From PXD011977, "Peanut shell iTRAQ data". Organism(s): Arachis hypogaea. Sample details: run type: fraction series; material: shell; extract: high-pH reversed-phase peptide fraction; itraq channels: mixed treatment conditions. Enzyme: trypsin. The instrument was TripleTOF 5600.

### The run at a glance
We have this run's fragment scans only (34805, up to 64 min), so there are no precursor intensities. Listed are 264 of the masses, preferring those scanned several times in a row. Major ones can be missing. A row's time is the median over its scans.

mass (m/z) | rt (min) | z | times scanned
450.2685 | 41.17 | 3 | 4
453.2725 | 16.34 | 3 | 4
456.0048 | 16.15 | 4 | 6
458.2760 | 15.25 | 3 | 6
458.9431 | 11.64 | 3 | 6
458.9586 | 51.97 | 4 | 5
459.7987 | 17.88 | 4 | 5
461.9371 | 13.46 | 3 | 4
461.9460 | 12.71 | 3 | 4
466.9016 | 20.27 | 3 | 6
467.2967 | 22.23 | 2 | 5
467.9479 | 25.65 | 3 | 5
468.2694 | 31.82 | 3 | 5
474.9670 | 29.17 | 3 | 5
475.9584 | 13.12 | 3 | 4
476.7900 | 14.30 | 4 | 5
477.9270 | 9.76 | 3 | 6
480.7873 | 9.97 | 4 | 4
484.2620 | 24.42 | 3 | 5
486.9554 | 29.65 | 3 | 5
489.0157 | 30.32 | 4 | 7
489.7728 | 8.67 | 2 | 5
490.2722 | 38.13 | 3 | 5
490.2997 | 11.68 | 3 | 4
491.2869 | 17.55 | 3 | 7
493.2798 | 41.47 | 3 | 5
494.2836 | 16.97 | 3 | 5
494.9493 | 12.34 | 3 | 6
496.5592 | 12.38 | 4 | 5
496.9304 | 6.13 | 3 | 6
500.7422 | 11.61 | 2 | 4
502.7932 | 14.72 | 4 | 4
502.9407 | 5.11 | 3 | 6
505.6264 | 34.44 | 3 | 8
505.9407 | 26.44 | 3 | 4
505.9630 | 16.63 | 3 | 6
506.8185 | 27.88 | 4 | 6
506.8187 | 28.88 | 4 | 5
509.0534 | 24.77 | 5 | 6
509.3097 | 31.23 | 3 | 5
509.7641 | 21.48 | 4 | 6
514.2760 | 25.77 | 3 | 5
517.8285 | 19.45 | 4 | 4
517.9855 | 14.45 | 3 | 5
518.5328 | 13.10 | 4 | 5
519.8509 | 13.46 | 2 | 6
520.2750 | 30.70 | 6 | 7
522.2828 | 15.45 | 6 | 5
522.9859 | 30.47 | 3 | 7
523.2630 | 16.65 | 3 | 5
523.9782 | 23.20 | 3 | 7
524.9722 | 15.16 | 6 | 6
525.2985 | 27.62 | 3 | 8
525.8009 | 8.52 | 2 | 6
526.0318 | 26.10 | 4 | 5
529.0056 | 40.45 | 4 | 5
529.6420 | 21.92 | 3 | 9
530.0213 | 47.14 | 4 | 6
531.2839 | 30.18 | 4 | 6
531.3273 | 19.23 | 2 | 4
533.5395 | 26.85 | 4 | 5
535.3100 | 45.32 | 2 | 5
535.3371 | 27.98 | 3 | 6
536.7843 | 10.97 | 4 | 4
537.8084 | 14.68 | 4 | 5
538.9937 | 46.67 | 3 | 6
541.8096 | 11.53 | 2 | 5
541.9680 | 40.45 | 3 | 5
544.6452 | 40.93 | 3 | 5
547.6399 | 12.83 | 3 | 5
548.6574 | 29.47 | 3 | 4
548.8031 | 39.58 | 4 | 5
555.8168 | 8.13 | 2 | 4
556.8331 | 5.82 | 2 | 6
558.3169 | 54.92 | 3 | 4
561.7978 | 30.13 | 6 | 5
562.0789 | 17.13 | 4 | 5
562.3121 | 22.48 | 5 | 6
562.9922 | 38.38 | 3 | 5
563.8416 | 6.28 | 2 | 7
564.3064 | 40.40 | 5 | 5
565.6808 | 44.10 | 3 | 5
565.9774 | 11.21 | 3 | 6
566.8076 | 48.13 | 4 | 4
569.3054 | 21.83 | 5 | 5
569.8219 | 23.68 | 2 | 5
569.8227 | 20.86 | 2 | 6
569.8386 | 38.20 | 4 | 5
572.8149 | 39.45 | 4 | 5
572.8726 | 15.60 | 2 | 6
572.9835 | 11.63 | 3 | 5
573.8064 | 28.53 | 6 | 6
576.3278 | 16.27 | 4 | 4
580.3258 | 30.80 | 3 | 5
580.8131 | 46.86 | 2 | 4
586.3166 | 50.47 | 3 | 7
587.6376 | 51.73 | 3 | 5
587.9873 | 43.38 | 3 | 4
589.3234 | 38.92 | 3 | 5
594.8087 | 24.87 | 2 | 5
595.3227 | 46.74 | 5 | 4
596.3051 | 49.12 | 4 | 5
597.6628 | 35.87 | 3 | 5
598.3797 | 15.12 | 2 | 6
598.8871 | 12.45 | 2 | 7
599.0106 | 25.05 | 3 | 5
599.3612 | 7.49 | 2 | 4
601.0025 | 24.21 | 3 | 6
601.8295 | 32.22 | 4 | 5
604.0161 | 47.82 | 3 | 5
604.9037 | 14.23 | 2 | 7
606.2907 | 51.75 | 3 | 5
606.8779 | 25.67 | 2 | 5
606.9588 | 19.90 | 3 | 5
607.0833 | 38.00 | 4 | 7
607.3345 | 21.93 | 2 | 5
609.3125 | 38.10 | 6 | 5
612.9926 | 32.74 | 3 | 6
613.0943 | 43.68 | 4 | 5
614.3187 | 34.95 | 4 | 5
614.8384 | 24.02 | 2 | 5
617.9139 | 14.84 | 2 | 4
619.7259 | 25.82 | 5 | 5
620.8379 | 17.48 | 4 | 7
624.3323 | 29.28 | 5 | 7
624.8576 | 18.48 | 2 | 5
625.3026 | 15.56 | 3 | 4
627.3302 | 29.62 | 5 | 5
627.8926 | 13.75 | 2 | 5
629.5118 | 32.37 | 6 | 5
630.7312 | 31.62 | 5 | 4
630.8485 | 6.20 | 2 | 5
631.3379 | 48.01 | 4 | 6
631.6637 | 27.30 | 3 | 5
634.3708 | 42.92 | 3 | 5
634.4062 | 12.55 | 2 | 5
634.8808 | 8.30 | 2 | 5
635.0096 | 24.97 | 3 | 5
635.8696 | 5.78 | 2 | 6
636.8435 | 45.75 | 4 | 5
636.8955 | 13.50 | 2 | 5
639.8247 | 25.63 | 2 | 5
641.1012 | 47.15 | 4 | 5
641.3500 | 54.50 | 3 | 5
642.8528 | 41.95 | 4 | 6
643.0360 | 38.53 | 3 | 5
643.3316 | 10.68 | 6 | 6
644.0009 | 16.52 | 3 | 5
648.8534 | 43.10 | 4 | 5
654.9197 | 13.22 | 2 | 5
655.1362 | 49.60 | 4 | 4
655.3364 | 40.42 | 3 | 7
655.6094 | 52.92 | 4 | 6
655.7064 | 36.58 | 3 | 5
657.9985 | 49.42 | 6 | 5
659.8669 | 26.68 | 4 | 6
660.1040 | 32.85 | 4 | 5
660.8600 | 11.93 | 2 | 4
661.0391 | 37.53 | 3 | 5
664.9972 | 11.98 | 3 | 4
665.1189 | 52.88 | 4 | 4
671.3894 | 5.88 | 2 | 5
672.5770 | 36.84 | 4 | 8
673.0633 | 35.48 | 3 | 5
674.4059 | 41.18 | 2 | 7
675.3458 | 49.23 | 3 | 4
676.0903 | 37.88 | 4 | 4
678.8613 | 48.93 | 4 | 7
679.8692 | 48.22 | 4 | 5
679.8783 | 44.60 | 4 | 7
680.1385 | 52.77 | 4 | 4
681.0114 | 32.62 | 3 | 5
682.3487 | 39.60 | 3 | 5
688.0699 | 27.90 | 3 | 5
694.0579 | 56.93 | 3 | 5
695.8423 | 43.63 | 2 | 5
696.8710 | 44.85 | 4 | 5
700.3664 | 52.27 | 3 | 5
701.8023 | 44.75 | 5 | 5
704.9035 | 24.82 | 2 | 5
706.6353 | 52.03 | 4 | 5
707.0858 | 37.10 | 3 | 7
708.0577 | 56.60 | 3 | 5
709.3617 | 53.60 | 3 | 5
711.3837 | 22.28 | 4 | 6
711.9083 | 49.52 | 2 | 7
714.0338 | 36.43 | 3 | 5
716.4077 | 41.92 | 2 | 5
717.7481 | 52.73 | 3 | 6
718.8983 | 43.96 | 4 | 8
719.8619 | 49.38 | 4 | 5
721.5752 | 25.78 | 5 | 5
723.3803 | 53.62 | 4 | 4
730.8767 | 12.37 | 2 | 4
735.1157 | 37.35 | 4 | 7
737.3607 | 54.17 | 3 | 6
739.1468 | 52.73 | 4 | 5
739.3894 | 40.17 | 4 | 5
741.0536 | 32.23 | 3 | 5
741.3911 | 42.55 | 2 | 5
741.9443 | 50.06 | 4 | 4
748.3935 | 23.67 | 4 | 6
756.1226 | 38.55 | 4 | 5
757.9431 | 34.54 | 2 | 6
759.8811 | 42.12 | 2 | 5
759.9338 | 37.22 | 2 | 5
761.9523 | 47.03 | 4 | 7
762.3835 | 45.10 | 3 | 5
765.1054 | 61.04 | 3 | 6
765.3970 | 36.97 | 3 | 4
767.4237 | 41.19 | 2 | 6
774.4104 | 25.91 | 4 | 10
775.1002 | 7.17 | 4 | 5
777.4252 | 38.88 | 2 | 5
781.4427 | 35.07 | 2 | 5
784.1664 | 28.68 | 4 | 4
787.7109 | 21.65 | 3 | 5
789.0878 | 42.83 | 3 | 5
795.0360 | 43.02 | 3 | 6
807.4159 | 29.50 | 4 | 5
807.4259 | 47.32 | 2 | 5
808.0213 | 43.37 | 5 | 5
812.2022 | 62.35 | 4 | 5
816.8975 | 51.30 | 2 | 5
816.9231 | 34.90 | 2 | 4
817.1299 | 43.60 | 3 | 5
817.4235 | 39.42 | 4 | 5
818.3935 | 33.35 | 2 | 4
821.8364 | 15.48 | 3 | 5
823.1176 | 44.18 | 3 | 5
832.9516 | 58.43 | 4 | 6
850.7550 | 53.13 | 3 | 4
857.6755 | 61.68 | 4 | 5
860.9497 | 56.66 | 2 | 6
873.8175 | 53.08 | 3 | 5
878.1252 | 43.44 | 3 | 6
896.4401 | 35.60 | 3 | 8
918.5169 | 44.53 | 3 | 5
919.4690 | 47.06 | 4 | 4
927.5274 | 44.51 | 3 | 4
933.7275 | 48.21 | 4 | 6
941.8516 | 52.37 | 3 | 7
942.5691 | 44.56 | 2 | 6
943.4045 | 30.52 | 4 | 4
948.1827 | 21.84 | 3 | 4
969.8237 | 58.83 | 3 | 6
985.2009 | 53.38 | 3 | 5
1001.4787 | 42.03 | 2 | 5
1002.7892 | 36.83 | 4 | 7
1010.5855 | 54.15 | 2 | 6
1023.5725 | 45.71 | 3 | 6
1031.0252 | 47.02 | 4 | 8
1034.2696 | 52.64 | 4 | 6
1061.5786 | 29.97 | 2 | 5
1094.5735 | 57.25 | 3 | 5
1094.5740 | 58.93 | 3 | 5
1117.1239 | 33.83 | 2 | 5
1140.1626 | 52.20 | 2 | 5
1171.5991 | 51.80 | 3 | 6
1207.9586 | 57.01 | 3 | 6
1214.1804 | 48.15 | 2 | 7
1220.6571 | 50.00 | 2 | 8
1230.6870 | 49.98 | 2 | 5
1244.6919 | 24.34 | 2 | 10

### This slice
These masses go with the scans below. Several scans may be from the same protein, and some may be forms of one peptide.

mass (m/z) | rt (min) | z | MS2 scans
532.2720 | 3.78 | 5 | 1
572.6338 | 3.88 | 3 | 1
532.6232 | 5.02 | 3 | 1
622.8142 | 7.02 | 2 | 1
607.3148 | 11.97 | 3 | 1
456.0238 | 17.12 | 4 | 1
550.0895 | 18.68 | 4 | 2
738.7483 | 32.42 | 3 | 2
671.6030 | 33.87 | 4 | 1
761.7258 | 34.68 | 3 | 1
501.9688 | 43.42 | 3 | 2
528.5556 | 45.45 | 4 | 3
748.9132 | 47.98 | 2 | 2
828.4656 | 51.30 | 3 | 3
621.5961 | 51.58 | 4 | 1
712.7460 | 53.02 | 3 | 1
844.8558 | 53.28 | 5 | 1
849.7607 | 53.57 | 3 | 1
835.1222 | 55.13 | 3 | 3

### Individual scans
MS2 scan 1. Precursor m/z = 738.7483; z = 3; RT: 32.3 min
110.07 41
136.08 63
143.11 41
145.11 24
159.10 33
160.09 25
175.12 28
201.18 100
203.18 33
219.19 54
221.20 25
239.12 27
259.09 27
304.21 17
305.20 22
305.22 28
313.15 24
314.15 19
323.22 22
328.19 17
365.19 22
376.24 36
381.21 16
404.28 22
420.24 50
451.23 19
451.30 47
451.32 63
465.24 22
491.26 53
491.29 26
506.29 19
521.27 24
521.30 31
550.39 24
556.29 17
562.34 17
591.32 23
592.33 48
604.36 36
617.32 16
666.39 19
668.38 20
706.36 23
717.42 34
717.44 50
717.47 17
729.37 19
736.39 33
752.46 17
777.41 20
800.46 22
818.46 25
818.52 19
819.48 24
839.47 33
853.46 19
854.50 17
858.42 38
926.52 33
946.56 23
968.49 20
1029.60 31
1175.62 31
Interpretation: [iTRAQ8plex]-ADLLTQTAGLSSSDVK[iTRAQ8plex]
Estimated probability: 0.98
Also possible: none found
Identified fragments: {"y1": 451.32, "y5^2": 420.24, "b4": 717.44, "b3": 604.36, "y5": 839.47, "y6": 926.52, "b7-H2O": 1029.60, "b2": 491.29, "y2": 550.39, "b6": 946.56, "y4": 752.46}

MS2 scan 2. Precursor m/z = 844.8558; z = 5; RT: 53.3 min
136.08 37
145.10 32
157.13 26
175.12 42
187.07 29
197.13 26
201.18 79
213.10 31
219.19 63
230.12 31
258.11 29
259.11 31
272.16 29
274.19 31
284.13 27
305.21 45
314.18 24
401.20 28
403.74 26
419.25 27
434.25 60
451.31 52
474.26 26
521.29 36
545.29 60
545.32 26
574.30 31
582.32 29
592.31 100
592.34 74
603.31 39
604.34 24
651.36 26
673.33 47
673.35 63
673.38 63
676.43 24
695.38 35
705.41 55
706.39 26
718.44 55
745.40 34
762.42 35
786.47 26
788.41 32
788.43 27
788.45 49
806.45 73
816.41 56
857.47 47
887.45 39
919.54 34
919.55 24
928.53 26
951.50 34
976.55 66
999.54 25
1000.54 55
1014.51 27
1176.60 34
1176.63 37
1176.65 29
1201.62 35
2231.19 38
Interpretation: [iTRAQ8plex]-ESAITIGEALEATAQTVGSK[iTRAQ8plex]PVEQSDAAAIQAAEVR
Estimated probability: 0.99
Also possible: none found
Identified fragments: {"b3": 592.31, "b5": 806.45, "b7": 976.55, "y6": 673.35, "b1": 434.25, "y5": 545.29, "b4": 705.41, "b5-H2O": 788.45, "y8": 857.47, "whole tag": 305.21, "y1": 175.12, "y19": 2231.19, "b9": 1176.63, "b2": 521.29, "y12": 1201.62, "b6": 919.54, "b3-H2O": 574.30, "y2": 274.19, "internal-GEA": 258.11, "internal-TIGE": 401.20, "y9": 928.53, "y4": 474.26, "y10": 999.54, "internal-VGSK[iTRAQ8plex]": 676.43}

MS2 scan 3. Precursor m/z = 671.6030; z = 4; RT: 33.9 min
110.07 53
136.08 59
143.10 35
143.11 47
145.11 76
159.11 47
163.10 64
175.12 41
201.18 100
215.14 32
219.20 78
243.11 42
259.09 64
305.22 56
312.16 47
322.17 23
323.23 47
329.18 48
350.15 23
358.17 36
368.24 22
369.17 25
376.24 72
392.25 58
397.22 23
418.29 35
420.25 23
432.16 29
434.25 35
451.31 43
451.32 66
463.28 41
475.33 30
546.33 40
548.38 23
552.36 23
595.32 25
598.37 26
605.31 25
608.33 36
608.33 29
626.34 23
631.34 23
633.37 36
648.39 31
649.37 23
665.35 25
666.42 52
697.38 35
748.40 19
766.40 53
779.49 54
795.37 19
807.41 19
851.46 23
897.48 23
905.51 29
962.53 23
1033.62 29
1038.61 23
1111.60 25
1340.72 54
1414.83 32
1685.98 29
Interpretation: [iTRAQ8plex]-AYSASLTDFGGVGDGTTLNTK[iTRAQ8plex]
Estimated probability: 0.90
Also possible: none found
Identified fragments: {"b1": 376.24, "y1": 451.32, "Imm-Y": 136.08, "y4": 779.49, "b5-H2O": 766.40, "y3": 666.42, "internal-TLN": 329.18, "b4": 697.38, "y3-H2O": 648.39, "b3-H2O": 608.33, "y2": 552.36, "y7": 1038.61, "b3": 626.34}

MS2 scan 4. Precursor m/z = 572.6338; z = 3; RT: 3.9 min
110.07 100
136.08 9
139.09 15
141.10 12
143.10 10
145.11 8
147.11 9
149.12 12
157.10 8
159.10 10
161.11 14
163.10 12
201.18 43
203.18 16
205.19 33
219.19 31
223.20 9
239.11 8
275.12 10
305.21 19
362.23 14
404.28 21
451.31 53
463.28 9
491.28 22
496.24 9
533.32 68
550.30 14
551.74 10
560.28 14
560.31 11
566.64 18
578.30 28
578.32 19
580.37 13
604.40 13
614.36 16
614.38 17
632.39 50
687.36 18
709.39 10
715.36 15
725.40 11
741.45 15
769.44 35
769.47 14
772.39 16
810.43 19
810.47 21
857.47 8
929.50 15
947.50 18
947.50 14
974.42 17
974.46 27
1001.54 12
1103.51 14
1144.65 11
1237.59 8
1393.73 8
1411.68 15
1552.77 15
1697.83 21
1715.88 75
Interpretation: [iTRAQ8plex]-GESHGSDQYK[iTRAQ8plex]
Estimated probability: 0.99
Also possible: none found
Identified fragments: {"Imm-H": 110.07, "precursor": 1715.88, "y1": 451.31, "b3": 578.30, "b7": 974.46, "b2": 491.28, "precursor-H2O^3": 566.64, "y2": 614.38, "b5": 772.39, "b4": 715.36, "a3": 550.30, "b1": 362.23, "y6": 1001.54, "b3-H2O": 560.31, "y3-NH3": 725.40, "Imm-Y": 136.08, "a2": 463.28, "y4": 857.47}

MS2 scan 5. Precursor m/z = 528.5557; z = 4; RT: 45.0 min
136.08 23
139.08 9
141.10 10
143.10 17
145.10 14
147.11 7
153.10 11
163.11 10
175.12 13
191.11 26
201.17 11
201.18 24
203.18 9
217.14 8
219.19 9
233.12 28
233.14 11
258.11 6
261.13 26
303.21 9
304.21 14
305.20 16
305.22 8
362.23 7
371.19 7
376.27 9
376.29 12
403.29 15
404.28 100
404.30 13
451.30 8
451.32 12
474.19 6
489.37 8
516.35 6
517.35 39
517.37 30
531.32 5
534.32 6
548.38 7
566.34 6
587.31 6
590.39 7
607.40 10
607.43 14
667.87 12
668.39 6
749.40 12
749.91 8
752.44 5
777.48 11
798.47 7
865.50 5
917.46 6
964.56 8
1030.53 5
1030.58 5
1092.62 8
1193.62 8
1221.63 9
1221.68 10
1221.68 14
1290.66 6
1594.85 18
Interpretation: [iTRAQ8plex]-VLPYLEQELDK[iTRAQ8plex]R
Estimated probability: 0.99
Also possible: none found
Identified fragments: {"b1": 404.28, "b2": 517.37, "Imm-Y": 136.08, "y10": 1594.85, "y2": 607.43, "y2^2": 304.21, "y1": 175.12, "a1": 376.29, "y8^2": 667.87, "y9^2": 749.40, "b4": 777.48, "y7": 1221.68, "y6": 1092.62, "a2": 489.37, "y5": 964.56, "internal-LEQ": 371.19, "y2-NH3": 590.39}

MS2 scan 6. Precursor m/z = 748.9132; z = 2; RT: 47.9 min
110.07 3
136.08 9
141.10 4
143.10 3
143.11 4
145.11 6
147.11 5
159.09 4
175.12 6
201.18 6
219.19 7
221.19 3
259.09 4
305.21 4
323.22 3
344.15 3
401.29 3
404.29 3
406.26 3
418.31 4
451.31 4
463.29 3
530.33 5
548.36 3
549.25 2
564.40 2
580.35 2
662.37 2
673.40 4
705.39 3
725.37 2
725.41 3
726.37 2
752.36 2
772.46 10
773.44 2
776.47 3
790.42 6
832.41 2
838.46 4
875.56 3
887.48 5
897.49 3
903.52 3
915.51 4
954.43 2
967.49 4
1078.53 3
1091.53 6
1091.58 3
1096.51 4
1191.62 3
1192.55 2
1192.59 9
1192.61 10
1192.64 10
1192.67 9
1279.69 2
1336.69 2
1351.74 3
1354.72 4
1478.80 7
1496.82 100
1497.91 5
Interpretation: [iTRAQ8plex]-TGFDLEEILR
Estimated probability: 0.90
Also possible: none found
Identified fragments: {"precursor": 1496.82, "y6": 772.46, "y1": 175.12, "y7": 887.48, "y4": 530.33, "b5": 838.46, "b6": 967.49, "y3": 401.29, "b7-H2O": 1078.53, "b1": 406.26, "y9": 1091.58, "b8-H2O": 1191.62, "b4": 725.37}

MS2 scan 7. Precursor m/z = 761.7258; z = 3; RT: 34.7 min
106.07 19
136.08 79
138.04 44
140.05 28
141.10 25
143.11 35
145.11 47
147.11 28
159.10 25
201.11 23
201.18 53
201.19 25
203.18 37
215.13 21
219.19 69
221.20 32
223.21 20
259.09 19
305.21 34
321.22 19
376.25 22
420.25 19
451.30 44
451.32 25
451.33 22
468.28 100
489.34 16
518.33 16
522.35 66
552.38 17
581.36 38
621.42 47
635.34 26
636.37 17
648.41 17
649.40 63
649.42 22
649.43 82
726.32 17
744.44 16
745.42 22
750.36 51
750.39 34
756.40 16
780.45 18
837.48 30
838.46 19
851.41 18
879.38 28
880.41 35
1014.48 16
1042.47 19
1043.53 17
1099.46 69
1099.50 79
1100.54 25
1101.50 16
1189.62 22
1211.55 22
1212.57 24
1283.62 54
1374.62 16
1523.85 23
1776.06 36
Interpretation: [iTRAQ8plex]-SGWDEYGIAYGMPTK[iTRAQ8plex]
Estimated probability: 0.99
Also possible: none found
Identified fragments: {"Imm-Y": 136.08, "b7": 1099.50, "b9": 1283.62, "b4": 750.36, "whole tag": 305.21, "y5": 837.48, "b3": 635.34, "y1": 451.32, "b8": 1212.57, "y3": 649.42, "b6": 1042.47, "y4": 780.45, "a6": 1014.48}

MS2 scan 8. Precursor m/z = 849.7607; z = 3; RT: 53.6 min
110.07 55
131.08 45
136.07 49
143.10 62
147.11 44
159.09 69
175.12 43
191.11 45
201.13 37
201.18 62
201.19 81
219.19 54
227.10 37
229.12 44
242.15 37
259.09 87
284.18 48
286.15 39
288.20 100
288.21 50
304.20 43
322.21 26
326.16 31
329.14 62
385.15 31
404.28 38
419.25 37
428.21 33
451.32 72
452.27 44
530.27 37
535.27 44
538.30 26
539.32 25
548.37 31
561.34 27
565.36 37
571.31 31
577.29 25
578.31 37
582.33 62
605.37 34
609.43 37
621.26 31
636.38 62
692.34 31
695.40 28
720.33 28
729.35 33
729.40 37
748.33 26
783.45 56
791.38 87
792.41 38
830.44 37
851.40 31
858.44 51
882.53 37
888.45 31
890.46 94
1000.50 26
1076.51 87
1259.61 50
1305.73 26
Interpretation: [iTRAQ8plex]-NYFEQTDGLVWVVDSSDLR
Estimated probability: 0.85
Also possible: none found
Identified fragments: {"y2": 288.20, "y8": 890.46, "y7": 791.38, "Imm-W": 159.09, "b2": 582.33, "b4": 858.44, "b8": 1259.61, "Imm-Y": 136.07, "y1": 175.12, "a4": 830.44, "b1": 419.25, "y9-NH3^2": 530.27, "b3": 729.40, "y5": 577.29}

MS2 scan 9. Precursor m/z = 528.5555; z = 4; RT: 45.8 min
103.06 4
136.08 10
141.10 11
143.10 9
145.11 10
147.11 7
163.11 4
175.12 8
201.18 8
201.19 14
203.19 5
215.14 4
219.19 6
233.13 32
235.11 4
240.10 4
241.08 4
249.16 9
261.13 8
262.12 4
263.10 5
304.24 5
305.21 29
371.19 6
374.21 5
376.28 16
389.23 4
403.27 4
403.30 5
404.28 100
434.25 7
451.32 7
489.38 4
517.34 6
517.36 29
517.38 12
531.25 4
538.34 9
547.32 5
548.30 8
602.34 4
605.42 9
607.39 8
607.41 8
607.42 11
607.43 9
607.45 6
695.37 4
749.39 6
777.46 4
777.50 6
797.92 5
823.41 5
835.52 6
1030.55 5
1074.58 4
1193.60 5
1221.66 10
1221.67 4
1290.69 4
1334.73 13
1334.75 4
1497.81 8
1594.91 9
Same precursor as scan 5. The peaks in common include that scan's b1, b2, b4, y1, y2 and y7.
Interpretation: [iTRAQ8plex]-VLPYLEQELDK[iTRAQ8plex]R
Estimated probability: 0.99
Also possible: none found
Identified fragments: {"b1": 404.28, "b2": 517.36, "whole tag": 305.21, "a1": 376.28, "y2": 607.42, "y9": 1497.81, "y1": 175.12, "internal-LEQ": 371.19, "y4": 835.52, "y10^2": 797.92, "y8": 1334.75, "y7": 1221.67, "y7-H2O^2": 602.34, "b4": 777.46}

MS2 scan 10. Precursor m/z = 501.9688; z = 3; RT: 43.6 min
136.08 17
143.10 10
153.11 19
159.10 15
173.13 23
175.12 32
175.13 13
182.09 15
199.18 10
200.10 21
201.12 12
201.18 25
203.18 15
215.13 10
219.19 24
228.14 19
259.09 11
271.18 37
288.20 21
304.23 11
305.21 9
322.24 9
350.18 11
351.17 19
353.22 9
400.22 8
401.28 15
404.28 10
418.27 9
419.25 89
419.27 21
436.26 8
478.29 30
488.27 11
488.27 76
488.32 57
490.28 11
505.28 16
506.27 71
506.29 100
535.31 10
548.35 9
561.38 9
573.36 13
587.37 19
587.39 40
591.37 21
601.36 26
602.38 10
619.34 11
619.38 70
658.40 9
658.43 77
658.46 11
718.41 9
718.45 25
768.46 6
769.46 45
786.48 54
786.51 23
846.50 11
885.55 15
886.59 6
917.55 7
Interpretation: [iTRAQ8plex]-NSLVQAVSLLR
Estimated probability: 0.99
Also possible: none found
Identified fragments: {"b2": 506.29, "b1": 419.25, "y6": 658.43, "b2-H2O": 488.27, "b3": 619.38, "y4": 488.32, "y7": 786.48, "y7-NH3": 769.46, "y5": 587.39, "y2-NH3": 271.18, "a2": 478.29, "b3-H2O": 601.36, "b4": 718.45, "y2": 288.20, "a3": 591.37, "internal-QA": 200.10, "internal-VQ": 228.14, "y8": 885.55, "y3": 401.28, "b5": 846.50, "b6": 917.55, "y7-H2O": 768.46}

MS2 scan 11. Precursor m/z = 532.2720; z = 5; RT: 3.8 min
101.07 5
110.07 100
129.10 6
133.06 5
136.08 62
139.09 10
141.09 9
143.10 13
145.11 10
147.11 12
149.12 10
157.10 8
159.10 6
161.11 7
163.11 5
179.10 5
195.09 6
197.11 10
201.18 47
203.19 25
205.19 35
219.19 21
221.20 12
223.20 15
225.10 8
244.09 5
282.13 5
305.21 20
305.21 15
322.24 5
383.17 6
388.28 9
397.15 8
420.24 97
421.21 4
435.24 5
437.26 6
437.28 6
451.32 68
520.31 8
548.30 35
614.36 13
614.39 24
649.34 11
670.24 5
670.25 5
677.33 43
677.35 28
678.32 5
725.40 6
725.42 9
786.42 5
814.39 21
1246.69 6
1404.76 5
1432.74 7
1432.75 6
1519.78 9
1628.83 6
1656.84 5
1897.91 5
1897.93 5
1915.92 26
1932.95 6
Against scan 4, the neutral mass is about 941.44 Da heavier. The peaks in common include scan 4's y1 and y2. Shifted by that mass: scan 4's b2 to 1432.75 (b7 here), b3 to 1519.78 (b8 here), b7 to 1915.92 (b12 here).
Interpretation: [iTRAQ8plex]-DQEHK[iTRAQ8plex]GESHGSDQYK[iTRAQ8plex]
Estimated probability: 0.99
Also possible: none found
Identified fragments: {"Imm-H": 110.07, "b1": 420.24, "y1": 451.32, "Imm-Y": 136.08, "b3": 677.33, "b2": 548.30, "b12": 1915.92, "y2": 614.39, "b4": 814.39, "whole tag": 305.21, "a3": 649.34, "y3-NH3": 725.42, "b8": 1519.78, "a2": 520.31, "b5": 1246.69, "b7": 1432.75, "a7": 1404.76, "internal-DQ": 244.09, "b6^3": 435.24, "Imm-Q": 101.07, "b12-H2O": 1897.93, "b9": 1656.84}

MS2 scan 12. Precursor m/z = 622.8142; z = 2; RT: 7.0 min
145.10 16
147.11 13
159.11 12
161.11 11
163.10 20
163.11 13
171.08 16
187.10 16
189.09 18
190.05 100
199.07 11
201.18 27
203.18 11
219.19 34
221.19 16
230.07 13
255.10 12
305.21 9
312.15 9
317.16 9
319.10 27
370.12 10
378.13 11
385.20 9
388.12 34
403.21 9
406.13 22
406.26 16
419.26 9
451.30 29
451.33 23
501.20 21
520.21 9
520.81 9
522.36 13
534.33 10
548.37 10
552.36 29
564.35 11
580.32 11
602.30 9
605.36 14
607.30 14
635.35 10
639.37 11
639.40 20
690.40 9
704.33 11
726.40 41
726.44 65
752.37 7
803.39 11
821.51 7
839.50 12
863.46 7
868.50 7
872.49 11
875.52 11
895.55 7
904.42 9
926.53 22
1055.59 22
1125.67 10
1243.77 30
Interpretation: [Acetyl]-M[Oxidation]ESLSSTK[iTRAQ8plex]
Estimated probability: 0.85
Also possible: none found
Identified fragments: {"b1": 190.05, "y4": 726.44, "b3-H2O": 388.12, "y2": 552.36, "b2": 319.10, "b3": 406.13, "y6": 926.53, "y7": 1055.59, "b4-H2O": 501.20, "y3": 639.40, "b2-CH4SO": 255.10, "y5": 839.50, "a3": 378.13, "whole tag": 305.21, "y5-H2O": 821.51}

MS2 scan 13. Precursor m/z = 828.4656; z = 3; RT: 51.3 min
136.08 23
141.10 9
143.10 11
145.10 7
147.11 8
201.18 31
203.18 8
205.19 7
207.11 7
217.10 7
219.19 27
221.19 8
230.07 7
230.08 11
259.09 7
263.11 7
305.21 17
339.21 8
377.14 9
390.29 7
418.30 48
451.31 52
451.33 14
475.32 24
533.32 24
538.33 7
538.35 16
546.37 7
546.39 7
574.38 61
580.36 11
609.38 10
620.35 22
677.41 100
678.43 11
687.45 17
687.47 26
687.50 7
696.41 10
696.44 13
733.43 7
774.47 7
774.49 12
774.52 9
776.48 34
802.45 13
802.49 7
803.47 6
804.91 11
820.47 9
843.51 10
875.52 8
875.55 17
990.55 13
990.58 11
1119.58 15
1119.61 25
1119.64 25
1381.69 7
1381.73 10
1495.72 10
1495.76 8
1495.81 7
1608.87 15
Interpretation: [iTRAQ8plex]-LGVLSSEEFDNLVVPEK[iTRAQ8plex]
Estimated probability: 0.99
Also possible: none found
Identified fragments: {"y3": 677.41, "b3": 574.38, "b1": 418.30, "y4": 776.48, "b4": 687.47, "b8": 1119.61, "b2": 475.32, "y5": 875.55, "whole tag": 305.21, "b12": 1608.87, "b5": 774.49, "y2": 580.36, "b7": 990.58, "b10": 1381.73, "internal-FDN": 377.14, "b11": 1495.76, "y3^2": 339.21, "internal-EE": 259.09, "a3": 546.39}

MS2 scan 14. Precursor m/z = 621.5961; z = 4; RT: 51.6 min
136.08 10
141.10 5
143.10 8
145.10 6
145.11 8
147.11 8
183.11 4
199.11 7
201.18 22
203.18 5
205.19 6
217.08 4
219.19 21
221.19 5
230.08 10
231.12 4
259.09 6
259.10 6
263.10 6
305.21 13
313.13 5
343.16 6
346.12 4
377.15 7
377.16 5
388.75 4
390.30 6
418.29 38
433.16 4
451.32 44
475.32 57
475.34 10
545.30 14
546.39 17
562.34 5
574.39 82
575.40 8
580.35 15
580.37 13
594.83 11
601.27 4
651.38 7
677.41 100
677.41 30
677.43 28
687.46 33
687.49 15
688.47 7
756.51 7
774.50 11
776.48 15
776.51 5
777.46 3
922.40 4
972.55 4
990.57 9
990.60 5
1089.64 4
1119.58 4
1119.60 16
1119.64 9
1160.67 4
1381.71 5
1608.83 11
Same neutral mass as scan 13, at another charge and at about the same time. Recurring here: that scan's b4, b5, b7, b8, b10, y2, y3 and y4.
Interpretation: [iTRAQ8plex]-LGVLSSEEFDNLVVPEK[iTRAQ8plex]
Estimated probability: 0.99
Also possible: none found
Identified fragments: {"b3": 574.39, "b2": 475.32, "y1": 451.32, "b1": 418.29, "b4": 687.46, "y3": 677.41, "a3": 546.39, "b8": 1119.60, "y4": 776.48, "whole tag": 305.21, "y2": 580.37, "b5": 774.50, "b12": 1608.83, "b7": 990.57, "b5-H2O": 756.51, "internal-FDN": 377.15, "internal-FD": 263.10, "internal-EE": 259.09, "internal-DNL": 343.16, "a1": 390.30, "b10": 1381.71, "y4^2": 388.75, "b7-H2O": 972.55, "internal-SEE": 346.12}

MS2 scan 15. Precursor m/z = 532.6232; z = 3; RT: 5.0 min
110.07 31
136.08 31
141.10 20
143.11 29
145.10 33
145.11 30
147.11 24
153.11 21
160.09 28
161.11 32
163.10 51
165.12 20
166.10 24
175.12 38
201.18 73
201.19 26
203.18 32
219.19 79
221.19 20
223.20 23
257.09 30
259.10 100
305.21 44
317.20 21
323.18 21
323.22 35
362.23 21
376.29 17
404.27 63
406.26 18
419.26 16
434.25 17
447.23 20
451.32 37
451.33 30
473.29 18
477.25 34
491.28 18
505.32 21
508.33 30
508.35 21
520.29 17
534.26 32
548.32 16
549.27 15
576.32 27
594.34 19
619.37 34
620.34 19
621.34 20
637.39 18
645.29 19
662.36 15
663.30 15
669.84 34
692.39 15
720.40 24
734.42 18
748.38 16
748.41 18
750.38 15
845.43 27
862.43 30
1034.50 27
Interpretation: unidentified

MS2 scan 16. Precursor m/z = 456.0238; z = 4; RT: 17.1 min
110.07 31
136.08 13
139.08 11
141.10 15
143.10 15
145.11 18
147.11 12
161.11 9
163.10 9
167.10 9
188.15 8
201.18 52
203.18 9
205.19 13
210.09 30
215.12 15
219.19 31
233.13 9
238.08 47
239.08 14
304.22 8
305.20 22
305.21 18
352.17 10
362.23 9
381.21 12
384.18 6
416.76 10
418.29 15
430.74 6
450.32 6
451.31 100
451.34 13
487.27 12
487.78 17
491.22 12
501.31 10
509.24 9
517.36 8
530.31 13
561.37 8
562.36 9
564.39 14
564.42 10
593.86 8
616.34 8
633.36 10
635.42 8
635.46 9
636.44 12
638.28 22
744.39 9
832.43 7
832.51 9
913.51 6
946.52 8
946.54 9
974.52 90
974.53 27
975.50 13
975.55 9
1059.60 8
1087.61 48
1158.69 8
Interpretation: [iTRAQ8plex]-GRDQVNIVALK[iTRAQ8plex]
Estimated probability: 0.85
Also possible: none found
Identified fragments: {"y1": 451.31, "b7": 1087.61, "b6": 974.53, "y2": 564.39, "b4^2": 381.21, "b3": 633.36, "b2-NH3": 501.31, "b1": 362.23, "b4-NH3": 744.39, "a6": 946.54, "b3-NH3": 616.34, "b5^2": 430.74}

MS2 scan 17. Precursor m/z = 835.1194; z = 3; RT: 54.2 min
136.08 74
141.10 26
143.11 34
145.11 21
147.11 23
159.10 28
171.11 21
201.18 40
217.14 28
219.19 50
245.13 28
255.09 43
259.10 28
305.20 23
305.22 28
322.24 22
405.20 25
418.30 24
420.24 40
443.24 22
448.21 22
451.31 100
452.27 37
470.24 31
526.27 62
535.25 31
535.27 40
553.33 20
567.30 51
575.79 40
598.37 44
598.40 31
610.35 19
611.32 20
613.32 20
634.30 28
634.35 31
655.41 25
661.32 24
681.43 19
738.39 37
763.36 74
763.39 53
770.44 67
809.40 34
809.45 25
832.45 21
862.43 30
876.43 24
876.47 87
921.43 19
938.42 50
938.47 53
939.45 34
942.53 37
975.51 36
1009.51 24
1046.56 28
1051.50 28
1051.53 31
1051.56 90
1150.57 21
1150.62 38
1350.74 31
Interpretation: [iTRAQ8plex]-FDGNAELVAELVTANGFK[iTRAQ8plex]
Estimated probability: 0.99
Also possible: none found
Identified fragments: {"y1": 451.31, "b6": 938.47, "b2": 567.30, "y2": 598.37, "b8": 1150.62, "b1": 452.27, "b4": 738.39, "b5": 809.40, "b7": 1051.53, "y3": 655.41, "b6-NH3": 921.43}

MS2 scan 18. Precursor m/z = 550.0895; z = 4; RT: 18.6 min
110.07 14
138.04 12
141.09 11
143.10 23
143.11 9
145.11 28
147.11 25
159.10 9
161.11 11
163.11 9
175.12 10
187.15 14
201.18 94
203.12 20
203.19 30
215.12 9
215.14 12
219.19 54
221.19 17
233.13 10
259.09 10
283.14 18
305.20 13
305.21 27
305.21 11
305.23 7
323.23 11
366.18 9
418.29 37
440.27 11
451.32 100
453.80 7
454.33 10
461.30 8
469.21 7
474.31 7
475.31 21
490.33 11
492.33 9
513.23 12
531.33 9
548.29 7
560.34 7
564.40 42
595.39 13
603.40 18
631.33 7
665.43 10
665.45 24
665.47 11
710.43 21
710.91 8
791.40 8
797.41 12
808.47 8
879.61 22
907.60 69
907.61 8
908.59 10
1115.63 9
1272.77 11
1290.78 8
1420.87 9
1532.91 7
Interpretation: [iTRAQ8plex]-LGK[iTRAQ8plex]PGQTEITLK[iTRAQ8plex]
Estimated probability: 0.98
Also possible: none found
Identified fragments: {"y1": 451.32, "y2": 564.40, "b1": 418.29, "whole tag": 305.21, "y3": 665.45, "a3": 879.61, "b2": 475.31, "b8^2": 710.43, "internal-PGQ": 283.14, "b6^2": 595.39, "internal-PGQTE": 513.23, "b7-H2O": 1272.77, "b3": 907.61, "b10-H2O^2": 808.47, "b7": 1290.78, "b9": 1532.91, "y7-NH3^2": 560.34}

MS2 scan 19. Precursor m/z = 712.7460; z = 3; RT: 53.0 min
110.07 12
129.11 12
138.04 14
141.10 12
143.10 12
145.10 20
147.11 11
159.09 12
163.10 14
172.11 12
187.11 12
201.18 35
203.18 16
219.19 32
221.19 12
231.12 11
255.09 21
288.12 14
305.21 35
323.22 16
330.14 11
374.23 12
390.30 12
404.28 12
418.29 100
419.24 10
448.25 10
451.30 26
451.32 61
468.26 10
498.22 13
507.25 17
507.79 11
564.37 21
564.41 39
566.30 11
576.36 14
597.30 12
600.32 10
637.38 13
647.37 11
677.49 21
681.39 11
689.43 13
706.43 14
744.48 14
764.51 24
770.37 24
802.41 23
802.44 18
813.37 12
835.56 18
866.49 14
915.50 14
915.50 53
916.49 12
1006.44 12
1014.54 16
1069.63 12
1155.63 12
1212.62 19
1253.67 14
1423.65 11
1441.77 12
Interpretation: unassigned

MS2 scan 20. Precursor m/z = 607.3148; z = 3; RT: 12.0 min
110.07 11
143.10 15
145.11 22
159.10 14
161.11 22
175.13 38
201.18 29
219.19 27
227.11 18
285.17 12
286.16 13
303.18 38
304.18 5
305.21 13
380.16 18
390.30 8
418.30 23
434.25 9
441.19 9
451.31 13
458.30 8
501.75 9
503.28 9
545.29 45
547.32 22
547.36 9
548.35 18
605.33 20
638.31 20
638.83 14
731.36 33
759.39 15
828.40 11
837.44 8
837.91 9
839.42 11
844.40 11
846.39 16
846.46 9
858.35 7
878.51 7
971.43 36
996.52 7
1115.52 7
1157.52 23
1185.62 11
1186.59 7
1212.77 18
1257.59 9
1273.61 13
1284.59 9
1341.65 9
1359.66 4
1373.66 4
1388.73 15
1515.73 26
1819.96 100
Interpretation: [iTRAQ8plex]-LEVGDRDADIEQR
Estimated probability: 0.99
Also possible: none found
Identified fragments: {"y4": 545.29, "y6": 731.36, "y10-NH3": 1157.52, "b1": 418.30, "b9^2": 638.31, "y7": 846.39, "b11^2": 759.39, "b10": 1388.73, "y11": 1273.61, "whole tag": 305.21, "y8^2": 501.75, "a1": 390.30}

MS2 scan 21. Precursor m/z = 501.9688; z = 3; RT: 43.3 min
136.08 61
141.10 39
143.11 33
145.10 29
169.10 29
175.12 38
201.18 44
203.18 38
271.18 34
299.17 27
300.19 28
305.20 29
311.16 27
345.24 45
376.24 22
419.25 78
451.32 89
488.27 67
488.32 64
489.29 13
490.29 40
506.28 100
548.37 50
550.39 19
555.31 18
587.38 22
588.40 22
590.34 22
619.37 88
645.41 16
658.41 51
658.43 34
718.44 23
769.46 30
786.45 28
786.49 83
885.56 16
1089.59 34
The same precursor as scan 10 and at about the same time. Shared peaks include scan 10's b2, b3, b4, y4, y5, y6, y7 and y8.
Interpretation: [iTRAQ8plex]-NSLVQAVSLLR
Estimated probability: 0.99
Also possible: none found
Identified fragments: {"b2": 506.28, "b3": 619.37, "y7": 786.49, "b2-H2O": 488.27, "y4": 488.32, "y2-NH3": 271.18, "y6": 658.43, "y7-NH3": 769.46, "internal-VQA": 299.17, "b4": 718.44, "y5": 587.38, "y8": 885.56}

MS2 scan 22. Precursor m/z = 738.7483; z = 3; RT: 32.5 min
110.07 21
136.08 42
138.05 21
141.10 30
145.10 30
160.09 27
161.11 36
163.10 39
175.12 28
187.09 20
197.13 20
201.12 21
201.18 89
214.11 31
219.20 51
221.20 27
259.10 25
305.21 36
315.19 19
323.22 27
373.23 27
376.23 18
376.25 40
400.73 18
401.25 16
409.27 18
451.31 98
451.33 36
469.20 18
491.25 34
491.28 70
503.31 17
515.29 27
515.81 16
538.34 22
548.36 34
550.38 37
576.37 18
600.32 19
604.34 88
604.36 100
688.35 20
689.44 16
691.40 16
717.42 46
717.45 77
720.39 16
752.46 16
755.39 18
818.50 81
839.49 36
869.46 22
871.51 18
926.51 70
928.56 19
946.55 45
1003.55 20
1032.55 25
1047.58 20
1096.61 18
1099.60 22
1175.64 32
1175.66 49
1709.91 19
The same precursor as scan 1 and at about the same time. Shared peaks include scan 1's b2, b3, b4, b6, y2, y4 and y6.
Interpretation: [iTRAQ8plex]-ADLLTQTAGLSSSDVK[iTRAQ8plex]
Estimated probability: 0.99
Also possible: none found
Identified fragments: {"b3": 604.36, "b5": 818.50, "b4": 717.45, "b2": 491.28, "y6": 926.51, "b9": 1175.66, "b6": 946.55, "b1": 376.25, "y2": 550.38, "y5": 839.49, "a3": 576.37, "y8": 1096.61, "y4": 752.46}

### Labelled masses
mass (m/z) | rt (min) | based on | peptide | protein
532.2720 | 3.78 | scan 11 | [iTRAQ8plex]-DQEHK[iTRAQ8plex]GESHGSDQYK[iTRAQ8plex] | Uncharacterized protein (A0A445CSM1)
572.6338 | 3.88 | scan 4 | [iTRAQ8plex]-GESHGSDQYK[iTRAQ8plex] | Uncharacterized protein (A0A445CSM1)
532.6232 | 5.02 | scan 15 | unassigned | -
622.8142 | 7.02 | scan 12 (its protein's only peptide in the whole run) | [Acetyl]-M[Oxidation]ESLSSTK[iTRAQ8plex] | Sucrose transport protein (A0A444XTA2) (rests on one peptide)
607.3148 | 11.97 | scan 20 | [iTRAQ8plex]-LEVGDRDADIEQR | Protein TIC110 (A0A445C7A4)
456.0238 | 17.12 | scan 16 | [iTRAQ8plex]-GRDQVNIVALK[iTRAQ8plex] | Armadillo-like repeats domain-containing protein (A0A445BZZ7)
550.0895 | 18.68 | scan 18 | [iTRAQ8plex]-LGK[iTRAQ8plex]PGQTEITLK[iTRAQ8plex] | Protein TIC110 (A0A445C7A4)
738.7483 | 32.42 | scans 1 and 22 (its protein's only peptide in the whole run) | [iTRAQ8plex]-ADLLTQTAGLSSSDVK[iTRAQ8plex] | J domain-containing protein (A0A445DVT5) (rests on one peptide)
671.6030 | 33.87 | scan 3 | [iTRAQ8plex]-AYSASLTDFGGVGDGTTLNTK[iTRAQ8plex] | Pectate lyase superfamily protein domain-containing protein (A0A445DU41)
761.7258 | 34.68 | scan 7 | [iTRAQ8plex]-SGWDEYGIAYGMPTK[iTRAQ8plex] | Pectate lyase superfamily protein domain-containing protein (A0A445DU41)
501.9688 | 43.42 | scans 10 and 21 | [iTRAQ8plex]-NSLVQAVSLLR | Protein TIC110 (A0A445C7A4)
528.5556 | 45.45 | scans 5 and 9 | [iTRAQ8plex]-VLPYLEQELDK[iTRAQ8plex]R | glyoxylate reductase (NADP(+)) (A0A444XCB6)
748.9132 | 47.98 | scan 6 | [iTRAQ8plex]-TGFDLEEILR | Armadillo-like repeats domain-containing protein (A0A445BZZ7)
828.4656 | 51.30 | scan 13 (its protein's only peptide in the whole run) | [iTRAQ8plex]-LGVLSSEEFDNLVVPEK[iTRAQ8plex] | fumarate hydratase (A0A445ARD2) (rests on one peptide)
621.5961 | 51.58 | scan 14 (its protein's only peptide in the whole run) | [iTRAQ8plex]-LGVLSSEEFDNLVVPEK[iTRAQ8plex] | fumarate hydratase (A0A445ARD2) (rests on one peptide)
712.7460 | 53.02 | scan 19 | unassigned | -
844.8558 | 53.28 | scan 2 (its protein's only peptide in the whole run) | [iTRAQ8plex]-ESAITIGEALEATAQTVGSK[iTRAQ8plex]PVEQSDAAAIQAAEVR | Late embryogenesis abundant protein (N1NKG9) (rests on one peptide)
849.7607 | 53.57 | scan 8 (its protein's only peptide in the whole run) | [iTRAQ8plex]-NYFEQTDGLVWVVDSSDLR | ADP-ribosylation factor-like protein 2 (A0A445ERT0) (rests on one peptide)
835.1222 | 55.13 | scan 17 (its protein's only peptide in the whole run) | [iTRAQ8plex]-FDGNAELVAELVTANGFK[iTRAQ8plex] | Rhodanese domain-containing protein (A0A445CPC8) (rests on one peptide)

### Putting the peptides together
- Scans 3 and 7: 2 peptides of Pectate lyase superfamily protein domain-containing protein (Ahy_A03g012677, A0A445DU41). These scans cover residues 62-82 and 280-294 of its 491 residues.
- Scans 4 and 11: 2 peptides of Uncharacterized protein (Ahy_A06g029141, A0A445CSM1). These scans cover residues 557-571 of its 667 residues.
- Scans 6 and 16: 2 peptides of Armadillo-like repeats domain-containing protein (Ahy_A08g040696, A0A445BZZ7). These scans cover residues 164-174 and 180-189 of its 330 residues.
- Scans 10, 18, 20 and 21: 3 peptides of Protein TIC110 (Ahy_A07g032664, A0A445C7A4). These scans cover residues 230-242, 747-758 and 966-976 of its 1063 residues.